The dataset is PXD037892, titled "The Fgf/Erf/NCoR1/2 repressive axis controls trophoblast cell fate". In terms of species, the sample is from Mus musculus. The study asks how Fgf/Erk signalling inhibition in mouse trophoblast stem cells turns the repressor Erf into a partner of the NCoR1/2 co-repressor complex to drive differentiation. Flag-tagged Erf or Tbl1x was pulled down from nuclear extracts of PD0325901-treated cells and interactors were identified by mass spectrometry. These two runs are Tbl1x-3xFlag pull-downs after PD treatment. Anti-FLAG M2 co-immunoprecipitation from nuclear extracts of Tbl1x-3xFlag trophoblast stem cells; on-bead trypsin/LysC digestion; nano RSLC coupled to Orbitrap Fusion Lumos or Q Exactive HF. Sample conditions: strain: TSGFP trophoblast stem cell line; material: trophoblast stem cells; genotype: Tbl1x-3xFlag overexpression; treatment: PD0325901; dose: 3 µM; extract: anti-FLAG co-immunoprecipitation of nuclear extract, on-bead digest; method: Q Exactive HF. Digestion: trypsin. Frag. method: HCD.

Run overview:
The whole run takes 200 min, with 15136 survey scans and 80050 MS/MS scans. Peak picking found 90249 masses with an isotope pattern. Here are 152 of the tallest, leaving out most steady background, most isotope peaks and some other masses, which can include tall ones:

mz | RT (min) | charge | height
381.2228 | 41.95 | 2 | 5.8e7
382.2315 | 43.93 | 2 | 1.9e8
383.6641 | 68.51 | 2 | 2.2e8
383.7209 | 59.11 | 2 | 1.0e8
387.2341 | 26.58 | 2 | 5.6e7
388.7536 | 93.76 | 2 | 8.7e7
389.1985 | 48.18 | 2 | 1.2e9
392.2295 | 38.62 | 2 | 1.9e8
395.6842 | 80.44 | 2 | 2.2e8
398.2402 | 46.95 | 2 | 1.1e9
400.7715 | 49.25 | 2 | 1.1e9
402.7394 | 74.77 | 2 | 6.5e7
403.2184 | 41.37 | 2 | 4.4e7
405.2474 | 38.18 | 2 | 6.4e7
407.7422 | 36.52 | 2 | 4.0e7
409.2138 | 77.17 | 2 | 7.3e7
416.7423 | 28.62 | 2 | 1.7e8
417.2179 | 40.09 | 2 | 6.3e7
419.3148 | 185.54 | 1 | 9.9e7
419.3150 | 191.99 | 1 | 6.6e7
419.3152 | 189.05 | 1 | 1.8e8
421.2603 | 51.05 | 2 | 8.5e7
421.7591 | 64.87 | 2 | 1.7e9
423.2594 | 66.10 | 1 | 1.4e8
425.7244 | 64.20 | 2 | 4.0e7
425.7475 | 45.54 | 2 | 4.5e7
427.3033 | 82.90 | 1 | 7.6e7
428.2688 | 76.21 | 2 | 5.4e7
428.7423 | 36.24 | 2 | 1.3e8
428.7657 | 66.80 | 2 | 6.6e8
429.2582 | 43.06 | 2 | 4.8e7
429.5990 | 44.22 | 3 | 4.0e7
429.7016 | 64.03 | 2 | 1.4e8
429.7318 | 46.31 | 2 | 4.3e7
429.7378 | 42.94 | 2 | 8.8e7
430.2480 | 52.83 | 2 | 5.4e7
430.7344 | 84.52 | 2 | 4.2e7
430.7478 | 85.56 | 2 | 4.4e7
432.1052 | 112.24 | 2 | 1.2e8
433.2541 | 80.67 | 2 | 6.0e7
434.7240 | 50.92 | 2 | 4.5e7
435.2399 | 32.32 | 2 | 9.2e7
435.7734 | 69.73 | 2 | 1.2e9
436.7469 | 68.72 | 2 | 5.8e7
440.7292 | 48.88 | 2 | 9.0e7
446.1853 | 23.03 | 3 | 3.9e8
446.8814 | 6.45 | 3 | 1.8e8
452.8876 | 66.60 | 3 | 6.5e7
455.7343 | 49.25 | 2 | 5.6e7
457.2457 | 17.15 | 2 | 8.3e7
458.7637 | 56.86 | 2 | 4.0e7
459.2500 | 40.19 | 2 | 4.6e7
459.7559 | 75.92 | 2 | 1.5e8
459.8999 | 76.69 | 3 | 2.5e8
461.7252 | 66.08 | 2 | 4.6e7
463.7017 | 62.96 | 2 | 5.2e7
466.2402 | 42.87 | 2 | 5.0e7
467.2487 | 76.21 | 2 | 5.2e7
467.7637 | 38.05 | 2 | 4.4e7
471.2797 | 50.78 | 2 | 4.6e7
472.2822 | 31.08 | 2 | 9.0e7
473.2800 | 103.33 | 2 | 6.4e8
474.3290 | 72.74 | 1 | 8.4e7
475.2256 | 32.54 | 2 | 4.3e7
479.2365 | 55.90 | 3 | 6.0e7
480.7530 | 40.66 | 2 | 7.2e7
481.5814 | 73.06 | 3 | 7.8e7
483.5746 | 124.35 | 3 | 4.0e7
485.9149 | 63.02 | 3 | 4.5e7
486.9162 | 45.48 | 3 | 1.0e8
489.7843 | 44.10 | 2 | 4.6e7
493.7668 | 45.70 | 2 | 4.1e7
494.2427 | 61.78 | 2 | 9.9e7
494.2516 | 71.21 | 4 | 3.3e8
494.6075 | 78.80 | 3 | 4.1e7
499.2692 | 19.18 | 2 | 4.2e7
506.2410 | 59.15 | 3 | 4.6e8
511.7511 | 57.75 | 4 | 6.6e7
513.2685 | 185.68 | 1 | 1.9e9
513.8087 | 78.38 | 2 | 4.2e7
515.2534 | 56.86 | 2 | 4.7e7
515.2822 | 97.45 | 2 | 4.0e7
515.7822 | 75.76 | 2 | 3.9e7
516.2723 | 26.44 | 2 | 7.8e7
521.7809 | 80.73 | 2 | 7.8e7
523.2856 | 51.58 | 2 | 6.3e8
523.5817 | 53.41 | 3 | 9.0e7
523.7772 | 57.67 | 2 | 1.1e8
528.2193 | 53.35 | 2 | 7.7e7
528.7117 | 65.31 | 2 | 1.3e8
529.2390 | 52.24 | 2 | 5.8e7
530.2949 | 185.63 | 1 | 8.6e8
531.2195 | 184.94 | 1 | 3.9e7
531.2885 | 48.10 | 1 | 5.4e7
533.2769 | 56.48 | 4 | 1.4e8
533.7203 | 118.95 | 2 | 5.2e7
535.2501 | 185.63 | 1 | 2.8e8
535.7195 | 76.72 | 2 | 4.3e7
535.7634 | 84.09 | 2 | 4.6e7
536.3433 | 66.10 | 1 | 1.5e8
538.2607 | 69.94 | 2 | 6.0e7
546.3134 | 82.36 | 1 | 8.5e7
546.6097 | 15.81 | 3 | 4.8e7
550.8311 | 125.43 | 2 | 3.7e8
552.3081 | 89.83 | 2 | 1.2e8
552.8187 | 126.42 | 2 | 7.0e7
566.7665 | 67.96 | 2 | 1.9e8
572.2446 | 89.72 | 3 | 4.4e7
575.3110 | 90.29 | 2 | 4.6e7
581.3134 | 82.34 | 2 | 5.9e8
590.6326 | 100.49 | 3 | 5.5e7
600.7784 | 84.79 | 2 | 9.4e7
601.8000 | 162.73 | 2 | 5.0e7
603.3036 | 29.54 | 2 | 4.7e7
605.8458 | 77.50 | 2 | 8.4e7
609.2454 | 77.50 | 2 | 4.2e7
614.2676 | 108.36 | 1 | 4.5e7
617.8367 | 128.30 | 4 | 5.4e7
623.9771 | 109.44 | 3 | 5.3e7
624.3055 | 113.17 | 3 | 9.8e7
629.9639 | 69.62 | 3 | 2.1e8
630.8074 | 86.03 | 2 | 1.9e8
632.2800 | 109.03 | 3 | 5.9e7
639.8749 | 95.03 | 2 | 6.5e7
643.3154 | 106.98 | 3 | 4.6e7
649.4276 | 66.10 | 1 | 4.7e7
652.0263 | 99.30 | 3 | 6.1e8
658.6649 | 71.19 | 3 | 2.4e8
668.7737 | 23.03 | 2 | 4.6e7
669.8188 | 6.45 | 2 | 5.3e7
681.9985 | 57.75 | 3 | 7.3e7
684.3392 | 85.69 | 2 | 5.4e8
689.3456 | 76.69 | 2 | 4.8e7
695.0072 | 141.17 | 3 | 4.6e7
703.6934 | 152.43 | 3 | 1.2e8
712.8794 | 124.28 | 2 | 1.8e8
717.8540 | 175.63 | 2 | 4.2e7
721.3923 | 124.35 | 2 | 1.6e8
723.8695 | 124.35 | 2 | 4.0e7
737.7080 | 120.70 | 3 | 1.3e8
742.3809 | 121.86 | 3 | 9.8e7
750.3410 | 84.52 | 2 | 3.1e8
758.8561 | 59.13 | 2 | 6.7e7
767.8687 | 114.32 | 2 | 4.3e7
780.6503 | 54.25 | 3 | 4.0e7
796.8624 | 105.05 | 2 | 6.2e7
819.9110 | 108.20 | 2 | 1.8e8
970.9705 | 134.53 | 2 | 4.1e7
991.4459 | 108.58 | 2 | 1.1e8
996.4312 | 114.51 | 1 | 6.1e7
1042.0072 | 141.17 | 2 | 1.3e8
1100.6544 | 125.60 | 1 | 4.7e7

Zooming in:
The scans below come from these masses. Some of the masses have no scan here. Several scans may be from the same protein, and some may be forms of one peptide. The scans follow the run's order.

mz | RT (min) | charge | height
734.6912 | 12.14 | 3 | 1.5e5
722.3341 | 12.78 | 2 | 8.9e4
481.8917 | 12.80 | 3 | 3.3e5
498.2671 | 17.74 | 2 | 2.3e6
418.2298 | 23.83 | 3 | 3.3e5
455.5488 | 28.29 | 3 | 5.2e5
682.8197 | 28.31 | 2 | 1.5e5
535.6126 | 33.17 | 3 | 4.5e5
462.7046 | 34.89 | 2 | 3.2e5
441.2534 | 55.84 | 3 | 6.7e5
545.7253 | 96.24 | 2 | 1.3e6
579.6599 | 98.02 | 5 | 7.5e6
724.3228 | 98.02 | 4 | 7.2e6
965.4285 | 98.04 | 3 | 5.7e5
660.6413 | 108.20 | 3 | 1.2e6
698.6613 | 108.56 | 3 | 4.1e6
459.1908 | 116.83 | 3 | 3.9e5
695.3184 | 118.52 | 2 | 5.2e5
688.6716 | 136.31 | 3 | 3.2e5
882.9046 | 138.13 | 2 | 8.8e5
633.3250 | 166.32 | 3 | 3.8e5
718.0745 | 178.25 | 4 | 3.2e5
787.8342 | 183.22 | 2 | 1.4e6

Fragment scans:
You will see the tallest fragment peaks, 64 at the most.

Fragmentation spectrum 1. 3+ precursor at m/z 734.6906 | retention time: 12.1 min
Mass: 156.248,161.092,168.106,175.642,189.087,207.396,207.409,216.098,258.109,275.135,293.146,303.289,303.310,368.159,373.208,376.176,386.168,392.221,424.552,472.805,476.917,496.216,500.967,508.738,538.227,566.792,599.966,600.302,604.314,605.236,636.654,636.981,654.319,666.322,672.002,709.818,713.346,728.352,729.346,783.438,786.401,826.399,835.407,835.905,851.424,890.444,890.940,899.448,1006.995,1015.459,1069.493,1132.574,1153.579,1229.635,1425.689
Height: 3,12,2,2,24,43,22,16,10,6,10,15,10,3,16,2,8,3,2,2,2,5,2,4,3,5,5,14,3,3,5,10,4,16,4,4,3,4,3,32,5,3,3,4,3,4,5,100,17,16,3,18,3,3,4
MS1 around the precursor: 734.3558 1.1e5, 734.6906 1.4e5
Candidates, best first: {"STSQPESSHKPHDPQGKPEK via the M+1 peak": "fairly high"}
Peak identities:
m/z 373.208: y(3)
m/z 783.438: y(7)
m/z 392.221: y(7)²⁺
m/z 1132.574: y(10)
m/z 566.792: y(10)²⁺
m/z 786.401: y(14)²⁺
m/z 899.448: y(16)²⁺
m/z 1006.995: y(18)²⁺
m/z 189.087: b(2)
m/z 1069.493: b(10)
m/z 709.818: b(13)²⁺
m/z 890.444: y(16)-H2O²⁺
m/z 890.940: y(16)-NH3²⁺
m/z 258.109: b(3)-H2O
m/z 386.168: b(4)-H2O
m/z 161.092: a(2)
m/z 728.352: precursor-H2O³⁺
m/z 216.098: int(SQ)
m/z 538.227: int(PESSH)
m/z 666.322: int(PESSHK)

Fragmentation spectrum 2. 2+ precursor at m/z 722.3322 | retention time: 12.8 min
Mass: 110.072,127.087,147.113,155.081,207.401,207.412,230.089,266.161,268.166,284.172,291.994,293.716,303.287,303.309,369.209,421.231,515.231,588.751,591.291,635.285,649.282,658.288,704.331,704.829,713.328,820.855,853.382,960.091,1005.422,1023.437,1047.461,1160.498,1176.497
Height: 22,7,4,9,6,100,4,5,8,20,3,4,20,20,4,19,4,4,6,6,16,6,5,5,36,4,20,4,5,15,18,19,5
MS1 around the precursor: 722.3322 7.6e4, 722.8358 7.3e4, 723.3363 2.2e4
Candidates, best first: {"GPLEGHTESDHHK": "high"}
Peak identities:
m/z 147.113: y(1)
m/z 284.172: y(2)
m/z 421.231: y(3)
m/z 853.382: y(7)
m/z 1047.461: y(9)
m/z 1176.497: y(10)
m/z 588.751: y(10)²⁺
m/z 155.081: b(2)
m/z 268.166: b(3)
m/z 591.291: b(6)
m/z 1023.437: b(10)
m/z 1160.498: b(11)
m/z 649.282: b(12)²⁺
m/z 266.161: y(2)-H2O
m/z 515.231: y(9)-H2O²⁺
m/z 1005.422: b(10)-H2O
m/z 127.087: a(2)
m/z 713.328: precursor-H2O²⁺
m/z 110.072: immonium H

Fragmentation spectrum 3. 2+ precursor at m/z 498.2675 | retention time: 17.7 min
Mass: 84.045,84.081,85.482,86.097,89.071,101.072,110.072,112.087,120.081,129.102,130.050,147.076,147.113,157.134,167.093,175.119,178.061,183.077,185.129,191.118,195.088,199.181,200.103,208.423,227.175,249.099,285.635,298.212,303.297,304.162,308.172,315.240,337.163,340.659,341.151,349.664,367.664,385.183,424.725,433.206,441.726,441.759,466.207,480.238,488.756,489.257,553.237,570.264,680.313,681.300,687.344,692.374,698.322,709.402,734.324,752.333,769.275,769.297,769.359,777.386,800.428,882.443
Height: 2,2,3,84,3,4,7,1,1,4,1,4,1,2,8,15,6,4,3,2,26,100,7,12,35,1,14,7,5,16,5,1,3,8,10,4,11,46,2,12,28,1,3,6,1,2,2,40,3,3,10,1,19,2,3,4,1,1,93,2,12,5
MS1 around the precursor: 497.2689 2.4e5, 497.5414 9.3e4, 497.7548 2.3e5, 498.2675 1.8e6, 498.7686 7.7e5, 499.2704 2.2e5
Candidates, best first: {"LIAQHEER": "high"}
Peak identities:
m/z 175.119: y(1)
m/z 304.162: y(2)
m/z 433.206: y(3)
m/z 570.264: y(4)
m/z 285.635: y(4)²⁺
m/z 698.322: y(5)
m/z 349.664: y(5)²⁺
m/z 769.359: y(6)
m/z 385.183: y(6)²⁺
m/z 882.443: y(7)
m/z 441.726: y(7)²⁺
m/z 227.175: b(2)
m/z 298.212: b(3)
m/z 692.374: b(6)
m/z 553.237: y(4)-NH3
m/z 680.313: y(5)-H2O
m/z 681.300: y(5)-NH3
m/z 340.659: y(5)-H2O²⁺
m/z 341.151: y(5)-NH3²⁺
m/z 752.333: y(6)-NH3
m/z 199.181: a(2)
m/z 489.257: precursor-H2O²⁺
m/z 157.134: int(IA-CO)
m/z 185.129: int(IA)
m/z 200.103: int(AQ)
m/z 337.163: int(AQH)
m/z 466.207: int(AQHE)
m/z 84.045: immonium E-H2O
m/z 86.097: immonium L/I
m/z 101.072: immonium Q
m/z 110.072: immonium H
m/z 112.087: immonium R-NH3

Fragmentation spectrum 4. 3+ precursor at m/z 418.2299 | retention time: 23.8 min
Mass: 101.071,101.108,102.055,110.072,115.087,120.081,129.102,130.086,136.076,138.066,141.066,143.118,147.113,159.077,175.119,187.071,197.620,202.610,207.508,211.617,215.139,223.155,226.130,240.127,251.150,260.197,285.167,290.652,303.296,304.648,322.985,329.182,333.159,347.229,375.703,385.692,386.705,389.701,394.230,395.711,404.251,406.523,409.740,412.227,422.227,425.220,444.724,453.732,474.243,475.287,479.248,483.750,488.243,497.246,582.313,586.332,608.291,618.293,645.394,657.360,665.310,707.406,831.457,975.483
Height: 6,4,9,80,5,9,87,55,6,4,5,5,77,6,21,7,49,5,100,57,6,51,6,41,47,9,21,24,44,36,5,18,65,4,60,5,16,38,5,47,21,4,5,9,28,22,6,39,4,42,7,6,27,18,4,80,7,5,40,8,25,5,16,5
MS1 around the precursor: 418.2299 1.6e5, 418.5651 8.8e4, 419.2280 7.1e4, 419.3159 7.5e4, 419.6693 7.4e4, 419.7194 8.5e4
Candidates, best first: {"RQHGEGLAGSLK": "high"}
Peak identities:
m/z 147.113: y(1)
m/z 260.197: y(2)
m/z 347.229: y(3)
m/z 404.251: y(4)
m/z 475.287: y(5)
m/z 645.394: y(7)
m/z 831.457: y(9)
m/z 285.167: b(2)
m/z 422.227: b(3)
m/z 211.617: b(3)²⁺
m/z 479.248: b(4)
m/z 240.127: b(4)²⁺
m/z 608.291: b(5)
m/z 304.648: b(5)²⁺
m/z 665.310: b(6)
m/z 333.159: b(6)²⁺
m/z 389.701: b(7)²⁺
m/z 425.220: b(8)²⁺
m/z 453.732: b(9)²⁺
m/z 497.246: b(10)²⁺
m/z 129.102: y(1)-H2O
m/z 130.086: y(1)-NH3
m/z 202.610: b(3)-H2O²⁺
m/z 444.724: b(9)-H2O²⁺
m/z 975.483: b(10)-H2O
m/z 488.243: b(10)-H2O²⁺
m/z 394.230: a(3)
m/z 412.227: precursor-H2O³⁺
m/z 159.077: int(GE-CO)
m/z 187.071: int(GE)
m/z 329.182: int(LAGS)
m/z 101.071: immonium Q
m/z 101.108: immonium K
m/z 102.055: immonium E
m/z 110.072: immonium H

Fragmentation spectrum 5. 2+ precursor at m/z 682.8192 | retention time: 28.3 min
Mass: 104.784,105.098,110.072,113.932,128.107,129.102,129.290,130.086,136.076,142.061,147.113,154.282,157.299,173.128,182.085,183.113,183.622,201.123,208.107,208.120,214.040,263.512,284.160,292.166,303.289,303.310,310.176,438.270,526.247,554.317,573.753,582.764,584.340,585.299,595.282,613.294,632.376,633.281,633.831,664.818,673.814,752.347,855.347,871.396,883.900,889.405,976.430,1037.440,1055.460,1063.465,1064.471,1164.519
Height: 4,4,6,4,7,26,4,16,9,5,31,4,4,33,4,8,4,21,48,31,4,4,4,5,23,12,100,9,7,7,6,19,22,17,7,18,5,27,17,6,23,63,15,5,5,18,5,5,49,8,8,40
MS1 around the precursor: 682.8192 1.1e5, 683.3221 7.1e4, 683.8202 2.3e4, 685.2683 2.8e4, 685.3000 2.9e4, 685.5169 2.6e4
Candidates, best first: {"VTTSSHPETDYK": "high"}
Peak identities:
m/z 147.113: y(1)
m/z 310.176: y(2)
m/z 526.247: y(4)
m/z 752.347: y(6)
m/z 889.405: y(7)
m/z 976.430: y(8)
m/z 1063.465: y(9)
m/z 1164.519: y(10)
m/z 582.764: y(10)²⁺
m/z 633.281: y(11)²⁺
m/z 201.123: b(2)
m/z 613.294: b(6)
m/z 1055.460: b(10)
m/z 129.102: y(1)-H2O
m/z 130.086: y(1)-NH3
m/z 292.166: y(2)-H2O
m/z 871.396: y(7)-H2O
m/z 573.753: y(10)-H2O²⁺
m/z 183.113: b(2)-H2O
m/z 284.160: b(3)-H2O
m/z 595.282: b(6)-H2O
m/z 1037.440: b(10)-H2O
m/z 173.128: a(2)
m/z 585.299: a(6)
m/z 673.814: precursor-H2O²⁺
m/z 110.072: immonium H
m/z 136.076: immonium Y
m/z 1064.471: y(9) M+1

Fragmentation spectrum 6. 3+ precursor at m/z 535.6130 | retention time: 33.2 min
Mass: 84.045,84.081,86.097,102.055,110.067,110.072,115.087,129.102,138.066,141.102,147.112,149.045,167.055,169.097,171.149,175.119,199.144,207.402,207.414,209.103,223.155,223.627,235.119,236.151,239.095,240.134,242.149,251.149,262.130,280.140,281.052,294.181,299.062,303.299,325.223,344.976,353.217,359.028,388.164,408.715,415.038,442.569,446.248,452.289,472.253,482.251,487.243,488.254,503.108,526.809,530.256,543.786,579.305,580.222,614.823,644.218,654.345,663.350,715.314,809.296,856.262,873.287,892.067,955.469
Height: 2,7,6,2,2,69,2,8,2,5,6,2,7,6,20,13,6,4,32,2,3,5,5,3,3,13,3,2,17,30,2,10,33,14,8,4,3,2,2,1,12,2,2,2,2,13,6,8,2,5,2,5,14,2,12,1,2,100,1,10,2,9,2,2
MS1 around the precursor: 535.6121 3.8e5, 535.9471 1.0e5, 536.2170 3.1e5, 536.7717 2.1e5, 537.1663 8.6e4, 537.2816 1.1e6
Candidates, best first: {"AAHPAAIVAAGGGDRDR": "fairly high"}
Peak identities:
m/z 175.119: y(1)
m/z 446.248: y(3)
m/z 223.627: y(3)²⁺
m/z 487.243: y(10)²⁺
m/z 543.786: y(11)²⁺
m/z 579.305: y(12)²⁺
m/z 614.823: y(13)²⁺
m/z 663.350: y(14)²⁺
m/z 442.569: y(14)³⁺
m/z 488.254: y(15)³⁺
m/z 280.140: b(3)
m/z 715.314: y(7)-NH3
m/z 955.469: y(10)-H2O
m/z 654.345: y(14)-H2O²⁺
m/z 262.130: b(3)-H2O
m/z 115.087: a(2)
m/z 141.102: int(PA-CO)
m/z 169.097: int(PA)
m/z 209.103: int(AH)
m/z 235.119: int(HP)
m/z 240.134: int(PAA)
m/z 242.149: int(VAA)
m/z 353.217: int(PAAI)
m/z 452.289: int(PAAIV)
m/z 86.097: immonium L/I
m/z 110.072: immonium H

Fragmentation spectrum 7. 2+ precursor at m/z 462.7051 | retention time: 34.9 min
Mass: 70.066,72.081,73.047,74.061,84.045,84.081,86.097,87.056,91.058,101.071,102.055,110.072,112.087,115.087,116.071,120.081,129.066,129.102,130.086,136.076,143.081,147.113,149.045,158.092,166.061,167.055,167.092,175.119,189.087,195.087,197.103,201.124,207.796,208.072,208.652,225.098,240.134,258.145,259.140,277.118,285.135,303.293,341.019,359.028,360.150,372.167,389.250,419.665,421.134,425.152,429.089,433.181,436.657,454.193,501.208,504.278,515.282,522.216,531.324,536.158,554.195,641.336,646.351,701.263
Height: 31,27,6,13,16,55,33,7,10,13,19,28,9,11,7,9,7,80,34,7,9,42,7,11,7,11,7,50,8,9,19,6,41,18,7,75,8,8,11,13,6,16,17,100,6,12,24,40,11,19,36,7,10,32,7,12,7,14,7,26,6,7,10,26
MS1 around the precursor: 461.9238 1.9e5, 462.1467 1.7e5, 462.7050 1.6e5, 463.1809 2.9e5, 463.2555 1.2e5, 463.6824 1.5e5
Candidates, best first: {"RC[Methylthio]DDLTR": "medium"}
Peak identities:
m/z 175.119: y(1)
m/z 389.250: y(3)
m/z 504.278: y(4)
m/z 421.134: b(3)
m/z 536.158: b(4)
m/z 158.092: y(1)-NH3
m/z 259.140: y(2)-NH3
m/z 454.193: precursor-NH3²⁺
m/z 74.061: immonium T
m/z 86.097: immonium L/I
m/z 112.087: immonium R-NH3
Likely interfering peptide: SHFEC[Methylthio]EK (2+, m/z 463.18): y(1) 147.113, b(2) 225.098, b(3) 372.167, y(3) 425.152, b(4) 501.208, y(4) 554.195, y(5) 701.263

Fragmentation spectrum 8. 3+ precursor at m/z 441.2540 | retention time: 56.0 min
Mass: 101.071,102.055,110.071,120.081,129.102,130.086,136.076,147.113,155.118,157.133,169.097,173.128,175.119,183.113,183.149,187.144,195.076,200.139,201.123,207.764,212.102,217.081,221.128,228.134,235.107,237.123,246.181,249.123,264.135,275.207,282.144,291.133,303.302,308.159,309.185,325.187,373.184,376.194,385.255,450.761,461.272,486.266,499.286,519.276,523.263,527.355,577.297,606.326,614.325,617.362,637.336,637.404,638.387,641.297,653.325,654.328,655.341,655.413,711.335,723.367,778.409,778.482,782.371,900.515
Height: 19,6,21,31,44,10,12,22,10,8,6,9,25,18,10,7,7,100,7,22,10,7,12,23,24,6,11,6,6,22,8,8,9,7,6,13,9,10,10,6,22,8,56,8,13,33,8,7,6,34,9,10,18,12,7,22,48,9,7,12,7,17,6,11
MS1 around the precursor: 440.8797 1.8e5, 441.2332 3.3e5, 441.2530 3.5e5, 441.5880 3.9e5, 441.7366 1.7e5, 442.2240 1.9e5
Candidates, best first: {"NPLPPSVGVADKK": "high"}
Peak identities:
m/z 147.113: y(1)
m/z 275.207: y(2)
m/z 461.272: y(4)
m/z 617.362: y(6)
m/z 309.185: y(6)²⁺
m/z 900.515: y(9)
m/z 450.761: y(9)²⁺
m/z 499.286: y(10)²⁺
m/z 212.102: b(2)
m/z 325.187: b(3)
m/z 606.326: b(6)
m/z 129.102: y(1)-H2O
m/z 130.086: y(1)-NH3
m/z 195.076: b(2)-NH3
m/z 308.159: b(3)-NH3
m/z 228.134: int(GVA)
m/z 264.135: int(PPS-H2O)
m/z 282.144: int(PPS)

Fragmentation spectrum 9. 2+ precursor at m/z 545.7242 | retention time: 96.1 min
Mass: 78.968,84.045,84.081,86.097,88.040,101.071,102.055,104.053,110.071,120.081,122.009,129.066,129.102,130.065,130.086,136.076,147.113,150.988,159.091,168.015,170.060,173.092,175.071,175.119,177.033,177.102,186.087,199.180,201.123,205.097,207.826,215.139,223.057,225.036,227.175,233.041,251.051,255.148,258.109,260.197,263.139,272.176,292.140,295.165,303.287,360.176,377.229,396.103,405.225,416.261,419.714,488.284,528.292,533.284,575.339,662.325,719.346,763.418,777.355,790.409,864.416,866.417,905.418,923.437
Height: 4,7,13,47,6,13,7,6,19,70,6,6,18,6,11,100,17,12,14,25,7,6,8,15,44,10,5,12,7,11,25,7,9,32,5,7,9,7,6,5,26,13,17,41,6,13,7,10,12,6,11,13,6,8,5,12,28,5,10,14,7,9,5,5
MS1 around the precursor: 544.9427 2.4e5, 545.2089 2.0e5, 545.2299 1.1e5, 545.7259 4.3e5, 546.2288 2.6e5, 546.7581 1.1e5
Candidates, best first: {"PGHLQEGFGC[Methylthio]": "high"}
Peak identities:
m/z 168.015: y(1)
m/z 225.036: y(2)
m/z 292.140: b(3)
m/z 405.225: b(4)
m/z 533.284: b(5)
m/z 662.325: b(6)
m/z 719.346: b(7)
m/z 360.176: b(7)²⁺
m/z 866.417: b(8)
m/z 923.437: b(9)
m/z 905.418: b(9)-H2O
m/z 377.229: a(4)
m/z 84.045: immonium E-H2O
m/z 86.097: immonium L/I
m/z 101.071: immonium Q
m/z 102.055: immonium E
m/z 110.071: immonium H
m/z 120.081: immonium F

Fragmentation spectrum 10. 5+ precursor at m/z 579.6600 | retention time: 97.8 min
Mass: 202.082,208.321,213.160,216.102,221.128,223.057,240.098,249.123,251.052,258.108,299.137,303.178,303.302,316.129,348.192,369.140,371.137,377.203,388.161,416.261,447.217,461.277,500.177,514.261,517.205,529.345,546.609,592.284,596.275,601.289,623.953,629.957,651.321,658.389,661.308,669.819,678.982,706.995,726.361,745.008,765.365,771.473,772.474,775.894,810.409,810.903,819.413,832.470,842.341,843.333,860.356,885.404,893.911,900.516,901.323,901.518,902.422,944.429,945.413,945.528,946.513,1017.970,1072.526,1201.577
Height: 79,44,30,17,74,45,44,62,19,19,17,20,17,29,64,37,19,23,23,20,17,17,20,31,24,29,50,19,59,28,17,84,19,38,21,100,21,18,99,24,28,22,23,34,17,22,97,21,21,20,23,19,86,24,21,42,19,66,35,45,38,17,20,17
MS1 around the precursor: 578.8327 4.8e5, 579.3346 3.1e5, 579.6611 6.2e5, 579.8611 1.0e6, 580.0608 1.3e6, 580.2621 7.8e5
Candidates, best first: {"SNWEAGNTFTC[Methylthio]SVLHEGLHNHHTEK": "high"}
Peak identities:
m/z 377.203: y(3)
m/z 514.261: y(4)
m/z 651.321: y(5)
m/z 765.365: y(6)
m/z 902.422: y(7)
m/z 1072.526: y(9)
m/z 1201.577: y(10)
m/z 601.289: y(10)²⁺
m/z 669.819: y(11)²⁺
m/z 726.361: y(12)²⁺
m/z 775.894: y(13)²⁺
m/z 819.413: y(14)²⁺
m/z 546.609: y(14)³⁺
m/z 893.911: y(15)²⁺
m/z 596.275: y(15)³⁺
m/z 944.429: y(16)²⁺
m/z 629.957: y(16)³⁺
m/z 1017.970: y(17)²⁺
m/z 678.982: y(17)³⁺
m/z 202.082: b(2)
m/z 388.161: b(3)
m/z 517.205: b(4)
m/z 860.356: b(8)
m/z 249.123: y(4)-NH3²⁺
m/z 885.404: y(7)-NH3
m/z 592.284: y(10)-H2O²⁺
m/z 661.308: y(11)-NH3²⁺
m/z 810.409: y(14)-H2O²⁺
m/z 810.903: y(14)-NH3²⁺
m/z 371.137: b(3)-NH3
m/z 500.177: b(4)-NH3
m/z 842.341: b(8)-H2O
m/z 843.333: b(8)-NH3
m/z 213.160: int(VL)
m/z 223.057: int(TC[Methylthio]-CO)
m/z 251.052: int(TC[Methylthio])
m/z 316.129: int(WE)
Likely interfering peptide: EQELELLQR (2+, m/z 579.31): b(2) 258.108, y(2) 303.178, y(3) 416.261, y(4) 529.345, y(5) 658.389, y(6) 771.473, y(7) 900.516

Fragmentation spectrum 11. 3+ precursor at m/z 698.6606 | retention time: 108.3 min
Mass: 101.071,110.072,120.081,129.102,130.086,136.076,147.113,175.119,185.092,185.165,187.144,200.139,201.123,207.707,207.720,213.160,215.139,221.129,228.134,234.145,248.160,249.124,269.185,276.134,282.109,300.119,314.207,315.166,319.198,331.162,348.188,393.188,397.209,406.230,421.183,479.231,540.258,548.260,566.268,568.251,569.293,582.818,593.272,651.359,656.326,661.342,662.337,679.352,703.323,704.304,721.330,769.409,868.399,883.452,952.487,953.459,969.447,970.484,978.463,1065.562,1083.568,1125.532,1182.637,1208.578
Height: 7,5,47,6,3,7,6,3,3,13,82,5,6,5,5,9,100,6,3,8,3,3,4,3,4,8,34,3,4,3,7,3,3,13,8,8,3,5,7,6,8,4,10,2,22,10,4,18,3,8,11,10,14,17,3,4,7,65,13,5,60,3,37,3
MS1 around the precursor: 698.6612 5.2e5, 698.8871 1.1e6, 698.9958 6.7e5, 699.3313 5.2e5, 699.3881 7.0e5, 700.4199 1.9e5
Candidates, best first: {"NLNHSLPSDFTFQNMNSK": "high"}
Peak identities:
m/z 147.113: y(1)
m/z 234.145: y(2)
m/z 348.188: y(3)
m/z 593.272: y(5)
m/z 721.330: y(6)
m/z 868.399: y(7)
m/z 969.447: y(8)
m/z 228.134: b(2)
m/z 479.231: b(4)
m/z 566.268: b(5)
m/z 679.352: b(6)
m/z 978.463: b(9)
m/z 1125.532: b(10)
m/z 129.102: y(1)-H2O
m/z 130.086: y(1)-NH3
m/z 331.162: y(3)-NH3
m/z 703.323: y(6)-H2O
m/z 704.304: y(6)-NH3
m/z 548.260: b(5)-H2O
m/z 661.342: b(6)-H2O
m/z 1208.578: b(11)-H2O
m/z 200.139: a(2)
m/z 651.359: a(6)
m/z 282.109: int(PSD-H2O)
m/z 300.119: int(PSD)
m/z 101.071: immonium Q
m/z 110.072: immonium H
m/z 120.081: immonium F

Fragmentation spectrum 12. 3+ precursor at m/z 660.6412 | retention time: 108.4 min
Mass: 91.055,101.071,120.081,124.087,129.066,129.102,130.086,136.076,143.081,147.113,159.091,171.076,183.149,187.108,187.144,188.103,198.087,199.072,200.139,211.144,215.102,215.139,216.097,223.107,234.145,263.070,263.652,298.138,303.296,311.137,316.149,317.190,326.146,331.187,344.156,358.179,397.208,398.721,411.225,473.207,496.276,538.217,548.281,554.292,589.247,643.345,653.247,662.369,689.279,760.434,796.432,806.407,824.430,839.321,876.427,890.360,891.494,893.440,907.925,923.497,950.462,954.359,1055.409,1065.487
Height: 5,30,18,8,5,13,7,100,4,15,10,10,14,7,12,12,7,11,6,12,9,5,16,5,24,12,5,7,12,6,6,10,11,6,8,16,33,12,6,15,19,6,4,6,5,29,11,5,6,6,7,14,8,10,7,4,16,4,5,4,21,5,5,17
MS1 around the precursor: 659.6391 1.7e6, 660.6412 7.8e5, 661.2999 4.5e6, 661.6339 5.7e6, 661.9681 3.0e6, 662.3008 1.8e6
Candidates, best first: {"NTQPIM[Oxidation]NTNGSYFVYSK": "high"}
Peak identities:
m/z 147.113: y(1)
m/z 234.145: y(2)
m/z 397.208: y(3)
m/z 496.276: y(4)
m/z 643.345: y(5)
m/z 806.407: y(6)
m/z 893.440: y(7)
m/z 950.462: y(8)
m/z 216.097: b(2)
m/z 344.156: b(3)
m/z 554.292: b(5)
m/z 129.102: y(1)-H2O
m/z 130.086: y(1)-NH3
m/z 198.087: b(2)-H2O
m/z 199.072: b(2)-NH3
m/z 326.146: b(3)-H2O
m/z 188.103: a(2)
m/z 183.149: int(PI-CO)
m/z 211.144: int(PI)
m/z 311.137: int(YF)
m/z 358.179: int(PIM[Oxidation])
m/z 101.071: immonium Q
m/z 120.081: immonium F
m/z 136.076: immonium Y

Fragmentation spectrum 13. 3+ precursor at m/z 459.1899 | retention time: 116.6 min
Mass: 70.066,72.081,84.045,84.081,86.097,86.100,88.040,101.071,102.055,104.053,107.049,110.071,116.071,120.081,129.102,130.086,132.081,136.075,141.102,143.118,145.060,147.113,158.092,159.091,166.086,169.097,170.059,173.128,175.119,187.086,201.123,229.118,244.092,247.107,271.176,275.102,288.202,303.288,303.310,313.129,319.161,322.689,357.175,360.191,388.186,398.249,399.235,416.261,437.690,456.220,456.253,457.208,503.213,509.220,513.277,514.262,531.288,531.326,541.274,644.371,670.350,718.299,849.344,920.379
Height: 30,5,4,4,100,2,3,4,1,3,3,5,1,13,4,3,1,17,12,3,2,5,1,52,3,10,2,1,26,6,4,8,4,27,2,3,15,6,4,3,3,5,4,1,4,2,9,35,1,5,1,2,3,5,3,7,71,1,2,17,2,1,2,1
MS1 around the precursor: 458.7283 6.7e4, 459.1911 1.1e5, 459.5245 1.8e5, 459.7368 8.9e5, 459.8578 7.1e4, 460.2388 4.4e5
Candidates, best first: {"DGWPAMC[Methylthio]IHGDK": "high"}
Peak identities:
m/z 147.113: y(1)
m/z 319.161: y(3)
m/z 456.220: y(4)
m/z 718.299: y(6)
m/z 849.344: y(7)
m/z 920.379: y(8)
m/z 509.220: y(9)²⁺
m/z 129.102: y(1)-H2O
m/z 130.086: y(1)-NH3
m/z 88.040: a(1)
m/z 145.060: a(2)
m/z 70.066: immonium P
m/z 84.081: immonium K-NH3
m/z 86.097: immonium L/I
m/z 104.053: immonium M
m/z 110.071: immonium H
m/z 159.091: immonium W

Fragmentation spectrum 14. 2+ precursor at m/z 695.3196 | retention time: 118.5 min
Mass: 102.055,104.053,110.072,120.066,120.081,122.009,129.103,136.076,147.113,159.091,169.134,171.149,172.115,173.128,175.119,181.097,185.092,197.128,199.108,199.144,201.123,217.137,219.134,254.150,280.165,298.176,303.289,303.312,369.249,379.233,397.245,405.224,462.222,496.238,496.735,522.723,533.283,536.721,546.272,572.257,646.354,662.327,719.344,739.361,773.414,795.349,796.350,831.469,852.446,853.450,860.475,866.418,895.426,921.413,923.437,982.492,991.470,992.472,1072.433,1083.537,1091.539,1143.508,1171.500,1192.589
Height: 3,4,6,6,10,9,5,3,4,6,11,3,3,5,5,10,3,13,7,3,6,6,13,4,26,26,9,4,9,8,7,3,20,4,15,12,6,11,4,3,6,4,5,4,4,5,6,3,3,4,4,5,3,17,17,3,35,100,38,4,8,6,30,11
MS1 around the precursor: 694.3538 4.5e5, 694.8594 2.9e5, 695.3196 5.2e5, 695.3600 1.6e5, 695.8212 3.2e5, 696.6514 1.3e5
Against scan 9, this peptide measures about 299.19 Da heavier. Shared peaks include scan 9's b(4), b(5), b(6), b(7), b(8) and b(9).
Candidates, best first: {"PGHLQEGFGC[Methylthio]VVT": "high"}
Peak identities:
m/z 120.066: y(1)
m/z 219.134: y(2)
m/z 405.224: b(4)
m/z 533.283: b(5)
m/z 662.327: b(6)
m/z 719.344: b(7)
m/z 866.418: b(8)
m/z 923.437: b(9)
m/z 462.222: b(9)²⁺
m/z 1072.433: b(10)
m/z 536.721: b(10)²⁺
m/z 1171.500: b(11)
m/z 102.055: y(1)-H2O
m/z 201.123: y(2)-H2O
m/z 1143.508: a(11)
m/z 110.072: immonium H
m/z 120.081: immonium F

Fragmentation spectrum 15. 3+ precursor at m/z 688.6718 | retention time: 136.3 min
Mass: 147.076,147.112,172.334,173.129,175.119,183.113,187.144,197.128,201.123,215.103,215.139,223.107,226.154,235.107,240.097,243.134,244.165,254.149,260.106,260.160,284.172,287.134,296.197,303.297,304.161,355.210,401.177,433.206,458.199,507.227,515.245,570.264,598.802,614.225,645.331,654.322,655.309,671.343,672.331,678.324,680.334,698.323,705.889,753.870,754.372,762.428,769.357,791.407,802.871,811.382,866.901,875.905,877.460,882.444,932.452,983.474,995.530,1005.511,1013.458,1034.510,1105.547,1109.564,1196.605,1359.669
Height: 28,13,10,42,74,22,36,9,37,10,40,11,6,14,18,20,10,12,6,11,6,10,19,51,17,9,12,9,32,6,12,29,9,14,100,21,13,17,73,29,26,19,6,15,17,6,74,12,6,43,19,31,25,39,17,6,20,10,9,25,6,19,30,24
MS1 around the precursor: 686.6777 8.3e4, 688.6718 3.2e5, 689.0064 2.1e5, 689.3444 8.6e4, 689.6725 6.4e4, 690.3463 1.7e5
Compared with scan 3, this peptide measures about 1068.47 Da heavier. The peaks in common include that scan's y(1), y(2), y(3), y(4), y(5), y(6) and y(7).
Candidates, best first: {"VTLEN[Deamidated]FYSNLIAQHEER": "high"}
Peak identities:
m/z 175.119: y(1)
m/z 304.161: y(2)
m/z 433.206: y(3)
m/z 570.264: y(4)
m/z 698.323: y(5)
m/z 769.357: y(6)
m/z 882.444: y(7)
m/z 995.530: y(8)
m/z 1109.564: y(9)
m/z 1196.605: y(10)
m/z 598.802: y(10)²⁺
m/z 1359.669: y(11)
m/z 680.334: y(11)²⁺
m/z 753.870: y(12)²⁺
m/z 811.382: y(13)²⁺
m/z 875.905: y(14)²⁺
m/z 932.452: y(15)²⁺
m/z 201.123: b(2)
m/z 287.134: y(2)-NH3
m/z 802.871: y(13)-NH3²⁺
m/z 866.901: y(14)-H2O²⁺
m/z 183.113: b(2)-H2O
m/z 296.197: b(3)-H2O
m/z 173.129: a(2)
m/z 187.144: int(TL-CO)
m/z 197.128: int(TL-H2O)
m/z 215.139: int(TL)
m/z 243.134: int(LE)
m/z 754.372: y(12)²⁺ M+1

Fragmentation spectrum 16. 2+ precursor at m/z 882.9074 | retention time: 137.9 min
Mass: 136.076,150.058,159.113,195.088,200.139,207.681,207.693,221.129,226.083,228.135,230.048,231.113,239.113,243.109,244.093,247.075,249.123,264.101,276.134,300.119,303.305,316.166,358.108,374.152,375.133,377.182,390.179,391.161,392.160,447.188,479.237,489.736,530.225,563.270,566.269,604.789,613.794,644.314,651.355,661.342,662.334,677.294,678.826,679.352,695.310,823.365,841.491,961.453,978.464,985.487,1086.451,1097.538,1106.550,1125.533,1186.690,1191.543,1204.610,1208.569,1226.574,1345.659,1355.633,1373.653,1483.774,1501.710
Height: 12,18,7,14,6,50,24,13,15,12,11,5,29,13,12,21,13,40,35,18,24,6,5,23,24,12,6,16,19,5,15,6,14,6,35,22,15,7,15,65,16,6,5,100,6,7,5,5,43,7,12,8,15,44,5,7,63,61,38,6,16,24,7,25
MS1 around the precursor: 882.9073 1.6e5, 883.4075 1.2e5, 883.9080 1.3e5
Compared with scan 11, this peptide measures about 329.16 Da lighter. Recurring here: that scan's b(2), b(4), b(5), b(6), b(9) and b(10). Moved by the same mass: scan 11's y(6) to 392.160 (y(3) here).
Candidates, best first: {"NLNHSLPSDFTFQNM": "high"}
Peak identities:
m/z 150.058: y(1)
m/z 264.101: y(2)
m/z 392.160: y(3)
m/z 1086.451: y(9)
m/z 228.135: b(2)
m/z 479.237: b(4)
m/z 566.269: b(5)
m/z 679.352: b(6)
m/z 978.464: b(9)
m/z 489.736: b(9)²⁺
m/z 1125.533: b(10)
m/z 563.270: b(10)²⁺
m/z 1226.574: b(11)
m/z 613.794: b(11)²⁺
m/z 1373.653: b(12)
m/z 1501.710: b(13)
m/z 247.075: y(2)-NH3
m/z 374.152: y(3)-H2O
m/z 375.133: y(3)-NH3
m/z 661.342: b(6)-H2O
m/z 1208.569: b(11)-H2O
m/z 604.789: b(11)-H2O²⁺
m/z 1355.633: b(12)-H2O
m/z 200.139: a(2)
m/z 651.355: a(6)
m/z 1097.538: a(10)
m/z 1345.659: a(12)
m/z 221.129: int(FT-CO)
m/z 231.113: int(FT-H2O)
m/z 243.109: int(QN)
m/z 249.123: int(FT)
m/z 276.134: int(FQ)
m/z 300.119: int(PSD)
m/z 377.182: int(TFQ)
m/z 390.179: int(FQN)
m/z 447.188: int(PSDF)

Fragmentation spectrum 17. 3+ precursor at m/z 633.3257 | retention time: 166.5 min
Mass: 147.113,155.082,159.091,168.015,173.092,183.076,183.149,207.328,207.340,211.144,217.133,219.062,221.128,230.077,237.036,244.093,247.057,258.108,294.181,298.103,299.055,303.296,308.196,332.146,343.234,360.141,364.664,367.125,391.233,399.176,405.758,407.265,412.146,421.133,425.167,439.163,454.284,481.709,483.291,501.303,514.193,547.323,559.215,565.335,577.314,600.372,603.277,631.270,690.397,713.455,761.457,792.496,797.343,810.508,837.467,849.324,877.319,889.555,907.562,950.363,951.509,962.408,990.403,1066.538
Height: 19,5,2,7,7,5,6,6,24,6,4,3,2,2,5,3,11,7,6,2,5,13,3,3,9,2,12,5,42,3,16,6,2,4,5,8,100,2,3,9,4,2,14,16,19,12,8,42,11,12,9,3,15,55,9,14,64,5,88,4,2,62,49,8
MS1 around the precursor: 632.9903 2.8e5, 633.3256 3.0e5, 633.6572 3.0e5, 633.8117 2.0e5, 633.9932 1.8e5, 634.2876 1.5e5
Candidates, best first: no confident match

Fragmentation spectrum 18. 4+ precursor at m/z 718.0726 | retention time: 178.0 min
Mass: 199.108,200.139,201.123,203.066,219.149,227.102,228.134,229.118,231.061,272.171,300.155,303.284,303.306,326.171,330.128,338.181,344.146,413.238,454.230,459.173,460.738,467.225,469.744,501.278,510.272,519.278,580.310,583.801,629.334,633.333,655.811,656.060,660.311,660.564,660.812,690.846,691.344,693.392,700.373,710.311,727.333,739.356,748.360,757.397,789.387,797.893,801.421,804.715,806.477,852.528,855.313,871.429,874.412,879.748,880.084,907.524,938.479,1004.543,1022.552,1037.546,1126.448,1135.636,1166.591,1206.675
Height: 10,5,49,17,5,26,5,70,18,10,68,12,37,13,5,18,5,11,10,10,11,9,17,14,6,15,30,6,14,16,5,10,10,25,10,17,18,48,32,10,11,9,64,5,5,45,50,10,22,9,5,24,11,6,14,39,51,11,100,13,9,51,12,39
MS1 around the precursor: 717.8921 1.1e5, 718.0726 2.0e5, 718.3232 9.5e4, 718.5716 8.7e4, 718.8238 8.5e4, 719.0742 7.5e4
Candidates, best first: {"DDPEVQFSWFVDDVEVHTAQTQPR and an aluminium ion in place of three protons (+23.958 Da), position not fixed by the fragments": "fairly high"}
Peak identities:
m/z 272.171: y(2)
m/z 501.278: y(4)
m/z 629.334: y(5)
m/z 700.373: y(6)
m/z 801.421: y(7)
m/z 938.479: y(8)
m/z 469.744: y(8)²⁺
m/z 1037.546: y(9)
m/z 519.278: y(9)²⁺
m/z 1166.591: y(10)
m/z 583.801: y(10)²⁺
m/z 633.333: y(11)²⁺
m/z 690.846: y(12)²⁺
m/z 748.360: y(13)²⁺
m/z 797.893: y(14)²⁺
m/z 871.429: y(15)²⁺
m/z 231.061: b(2)
m/z 855.313: b(7)
m/z 460.738: y(8)-H2O²⁺
m/z 510.272: y(9)-H2O²⁺
m/z 739.356: y(13)-H2O²⁺
m/z 789.387: y(14)-NH3²⁺
m/z 203.066: a(2)
m/z 330.128: int(VDD)
m/z 338.181: int(VHT)
m/z 344.146: int(DVE)
m/z 459.173: int(DDVE)
m/z 467.225: int(EVHT)
m/z 691.344: y(12)²⁺ M+1

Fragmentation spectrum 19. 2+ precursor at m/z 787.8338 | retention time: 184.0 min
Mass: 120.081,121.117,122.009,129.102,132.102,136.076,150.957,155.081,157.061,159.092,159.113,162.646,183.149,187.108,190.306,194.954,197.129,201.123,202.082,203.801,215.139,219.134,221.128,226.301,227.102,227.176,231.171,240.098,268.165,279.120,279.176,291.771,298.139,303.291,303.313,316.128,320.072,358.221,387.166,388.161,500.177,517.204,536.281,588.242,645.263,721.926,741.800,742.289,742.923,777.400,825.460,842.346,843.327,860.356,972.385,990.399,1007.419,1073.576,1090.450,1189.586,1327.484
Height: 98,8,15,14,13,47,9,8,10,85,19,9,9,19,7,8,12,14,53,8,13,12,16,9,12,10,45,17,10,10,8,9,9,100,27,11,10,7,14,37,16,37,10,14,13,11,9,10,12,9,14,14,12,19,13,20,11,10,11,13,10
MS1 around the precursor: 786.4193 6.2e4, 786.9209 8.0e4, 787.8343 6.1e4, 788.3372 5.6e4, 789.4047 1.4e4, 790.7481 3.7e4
Relative to scan 10, the neutral mass is about 1319.61 Da lighter. Shared peaks include scan 10's b(2), b(3), b(4) and b(8).
Candidates, best first: {"SNWEAGNTFTC[Methylthio]SVL": "high"}
Peak identities:
m/z 132.102: y(1)
m/z 231.171: y(2)
m/z 202.082: b(2)
m/z 388.161: b(3)
m/z 517.204: b(4)
m/z 588.242: b(5)
m/z 645.263: b(6)
m/z 860.356: b(8)
m/z 1007.419: b(9)
m/z 500.177: b(4)-NH3
m/z 842.346: b(8)-H2O
m/z 843.327: b(8)-NH3
m/z 990.399: b(9)-NH3
m/z 1090.450: b(10)-H2O
m/z 1327.484: b(12)-NH3
m/z 159.113: int(SV-CO)
m/z 187.108: int(SV)
m/z 316.128: int(WE)
m/z 387.166: int(WEA)
m/z 120.081: immonium F
m/z 159.092: immonium W

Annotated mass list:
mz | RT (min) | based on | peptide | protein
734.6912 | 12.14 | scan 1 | STSQPESSHKPHDPQGKPEK via the M+1 peak | Jarid2
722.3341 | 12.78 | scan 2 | GPLEGHTESDHHK | Jarid2
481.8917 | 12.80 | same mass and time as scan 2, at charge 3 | GPLEGHTESDHHK | Jarid2
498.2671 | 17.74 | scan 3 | LIAQHEER | Stk38
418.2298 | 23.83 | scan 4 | RQHGEGLAGSLK | Jarid2
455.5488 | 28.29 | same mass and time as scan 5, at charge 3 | VTTSSHPETDYK | Stk38
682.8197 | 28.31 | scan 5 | VTTSSHPETDYK | Stk38
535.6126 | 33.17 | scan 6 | AAHPAAIVAAGGGDRDR | Akap17a
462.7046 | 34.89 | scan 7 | RC[Methylthio]DDLTR (uncertain) | Ddx17, if the peptide is right
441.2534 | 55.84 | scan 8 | NPLPPSVGVADKK | Serbp1
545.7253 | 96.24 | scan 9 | PGHLQEGFGC[Methylthio] | Serbp1
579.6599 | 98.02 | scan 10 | SNWEAGNTFTC[Methylthio]SVLHEGLHNHHTEK | Ighg1
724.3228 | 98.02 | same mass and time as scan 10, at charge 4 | SNWEAGNTFTC[Methylthio]SVLHEGLHNHHTEK | Ighg1
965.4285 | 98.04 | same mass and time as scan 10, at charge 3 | SNWEAGNTFTC[Methylthio]SVLHEGLHNHHTEK | Ighg1
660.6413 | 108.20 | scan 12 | NTQPIM[Oxidation]NTNGSYFVYSK | Ighg1
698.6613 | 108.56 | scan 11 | NLNHSLPSDFTFQNMNSK | Stk38
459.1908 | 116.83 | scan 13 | DGWPAMC[Methylthio]IHGDK | Ddx17
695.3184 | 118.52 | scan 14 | PGHLQEGFGC[Methylthio]VVT | Serbp1
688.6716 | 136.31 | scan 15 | VTLEN[Deamidated]FYSNLIAQHEER | Stk38
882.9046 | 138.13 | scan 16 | NLNHSLPSDFTFQNM | Stk38
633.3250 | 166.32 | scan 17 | unassigned | -
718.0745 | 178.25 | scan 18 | DDPEVQFSWFVDDVEVHTAQTQPR and an aluminium ion in place of three protons (+23.958 Da), position not fixed by the fragments | Ighg1
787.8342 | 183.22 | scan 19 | SNWEAGNTFTC[Methylthio]SVL | Ighg1

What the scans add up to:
- Scans 1, 2 and 4: 3 peptides of Protein Jumonji (Jarid2, Q62315). These scans cover residues 46-57, 523-542 and 733-745 of its 1234 residues.
- Scans 3, 5, 11, 15 and 16: 5 peptides of Serine/threonine-protein kinase 38 (Stk38, Q91VJ4). These scans cover residues 25-41, 248-265 and 423-434 of its 465 residues.
- Scans 8, 9 and 14: 3 peptides of SERPINE1 mRNA-binding protein 1 (Serbp1, Q9CY58). These scans cover residues 2-14 and 80-92 of its 407 residues.
- Scans 10, 12, 18 and 19: 4 peptides of Ig gamma-1 chain C region secreted form (Ighg1, P01868). These scans cover residues 146-169, 270-286 and 292-316 of its 324 residues.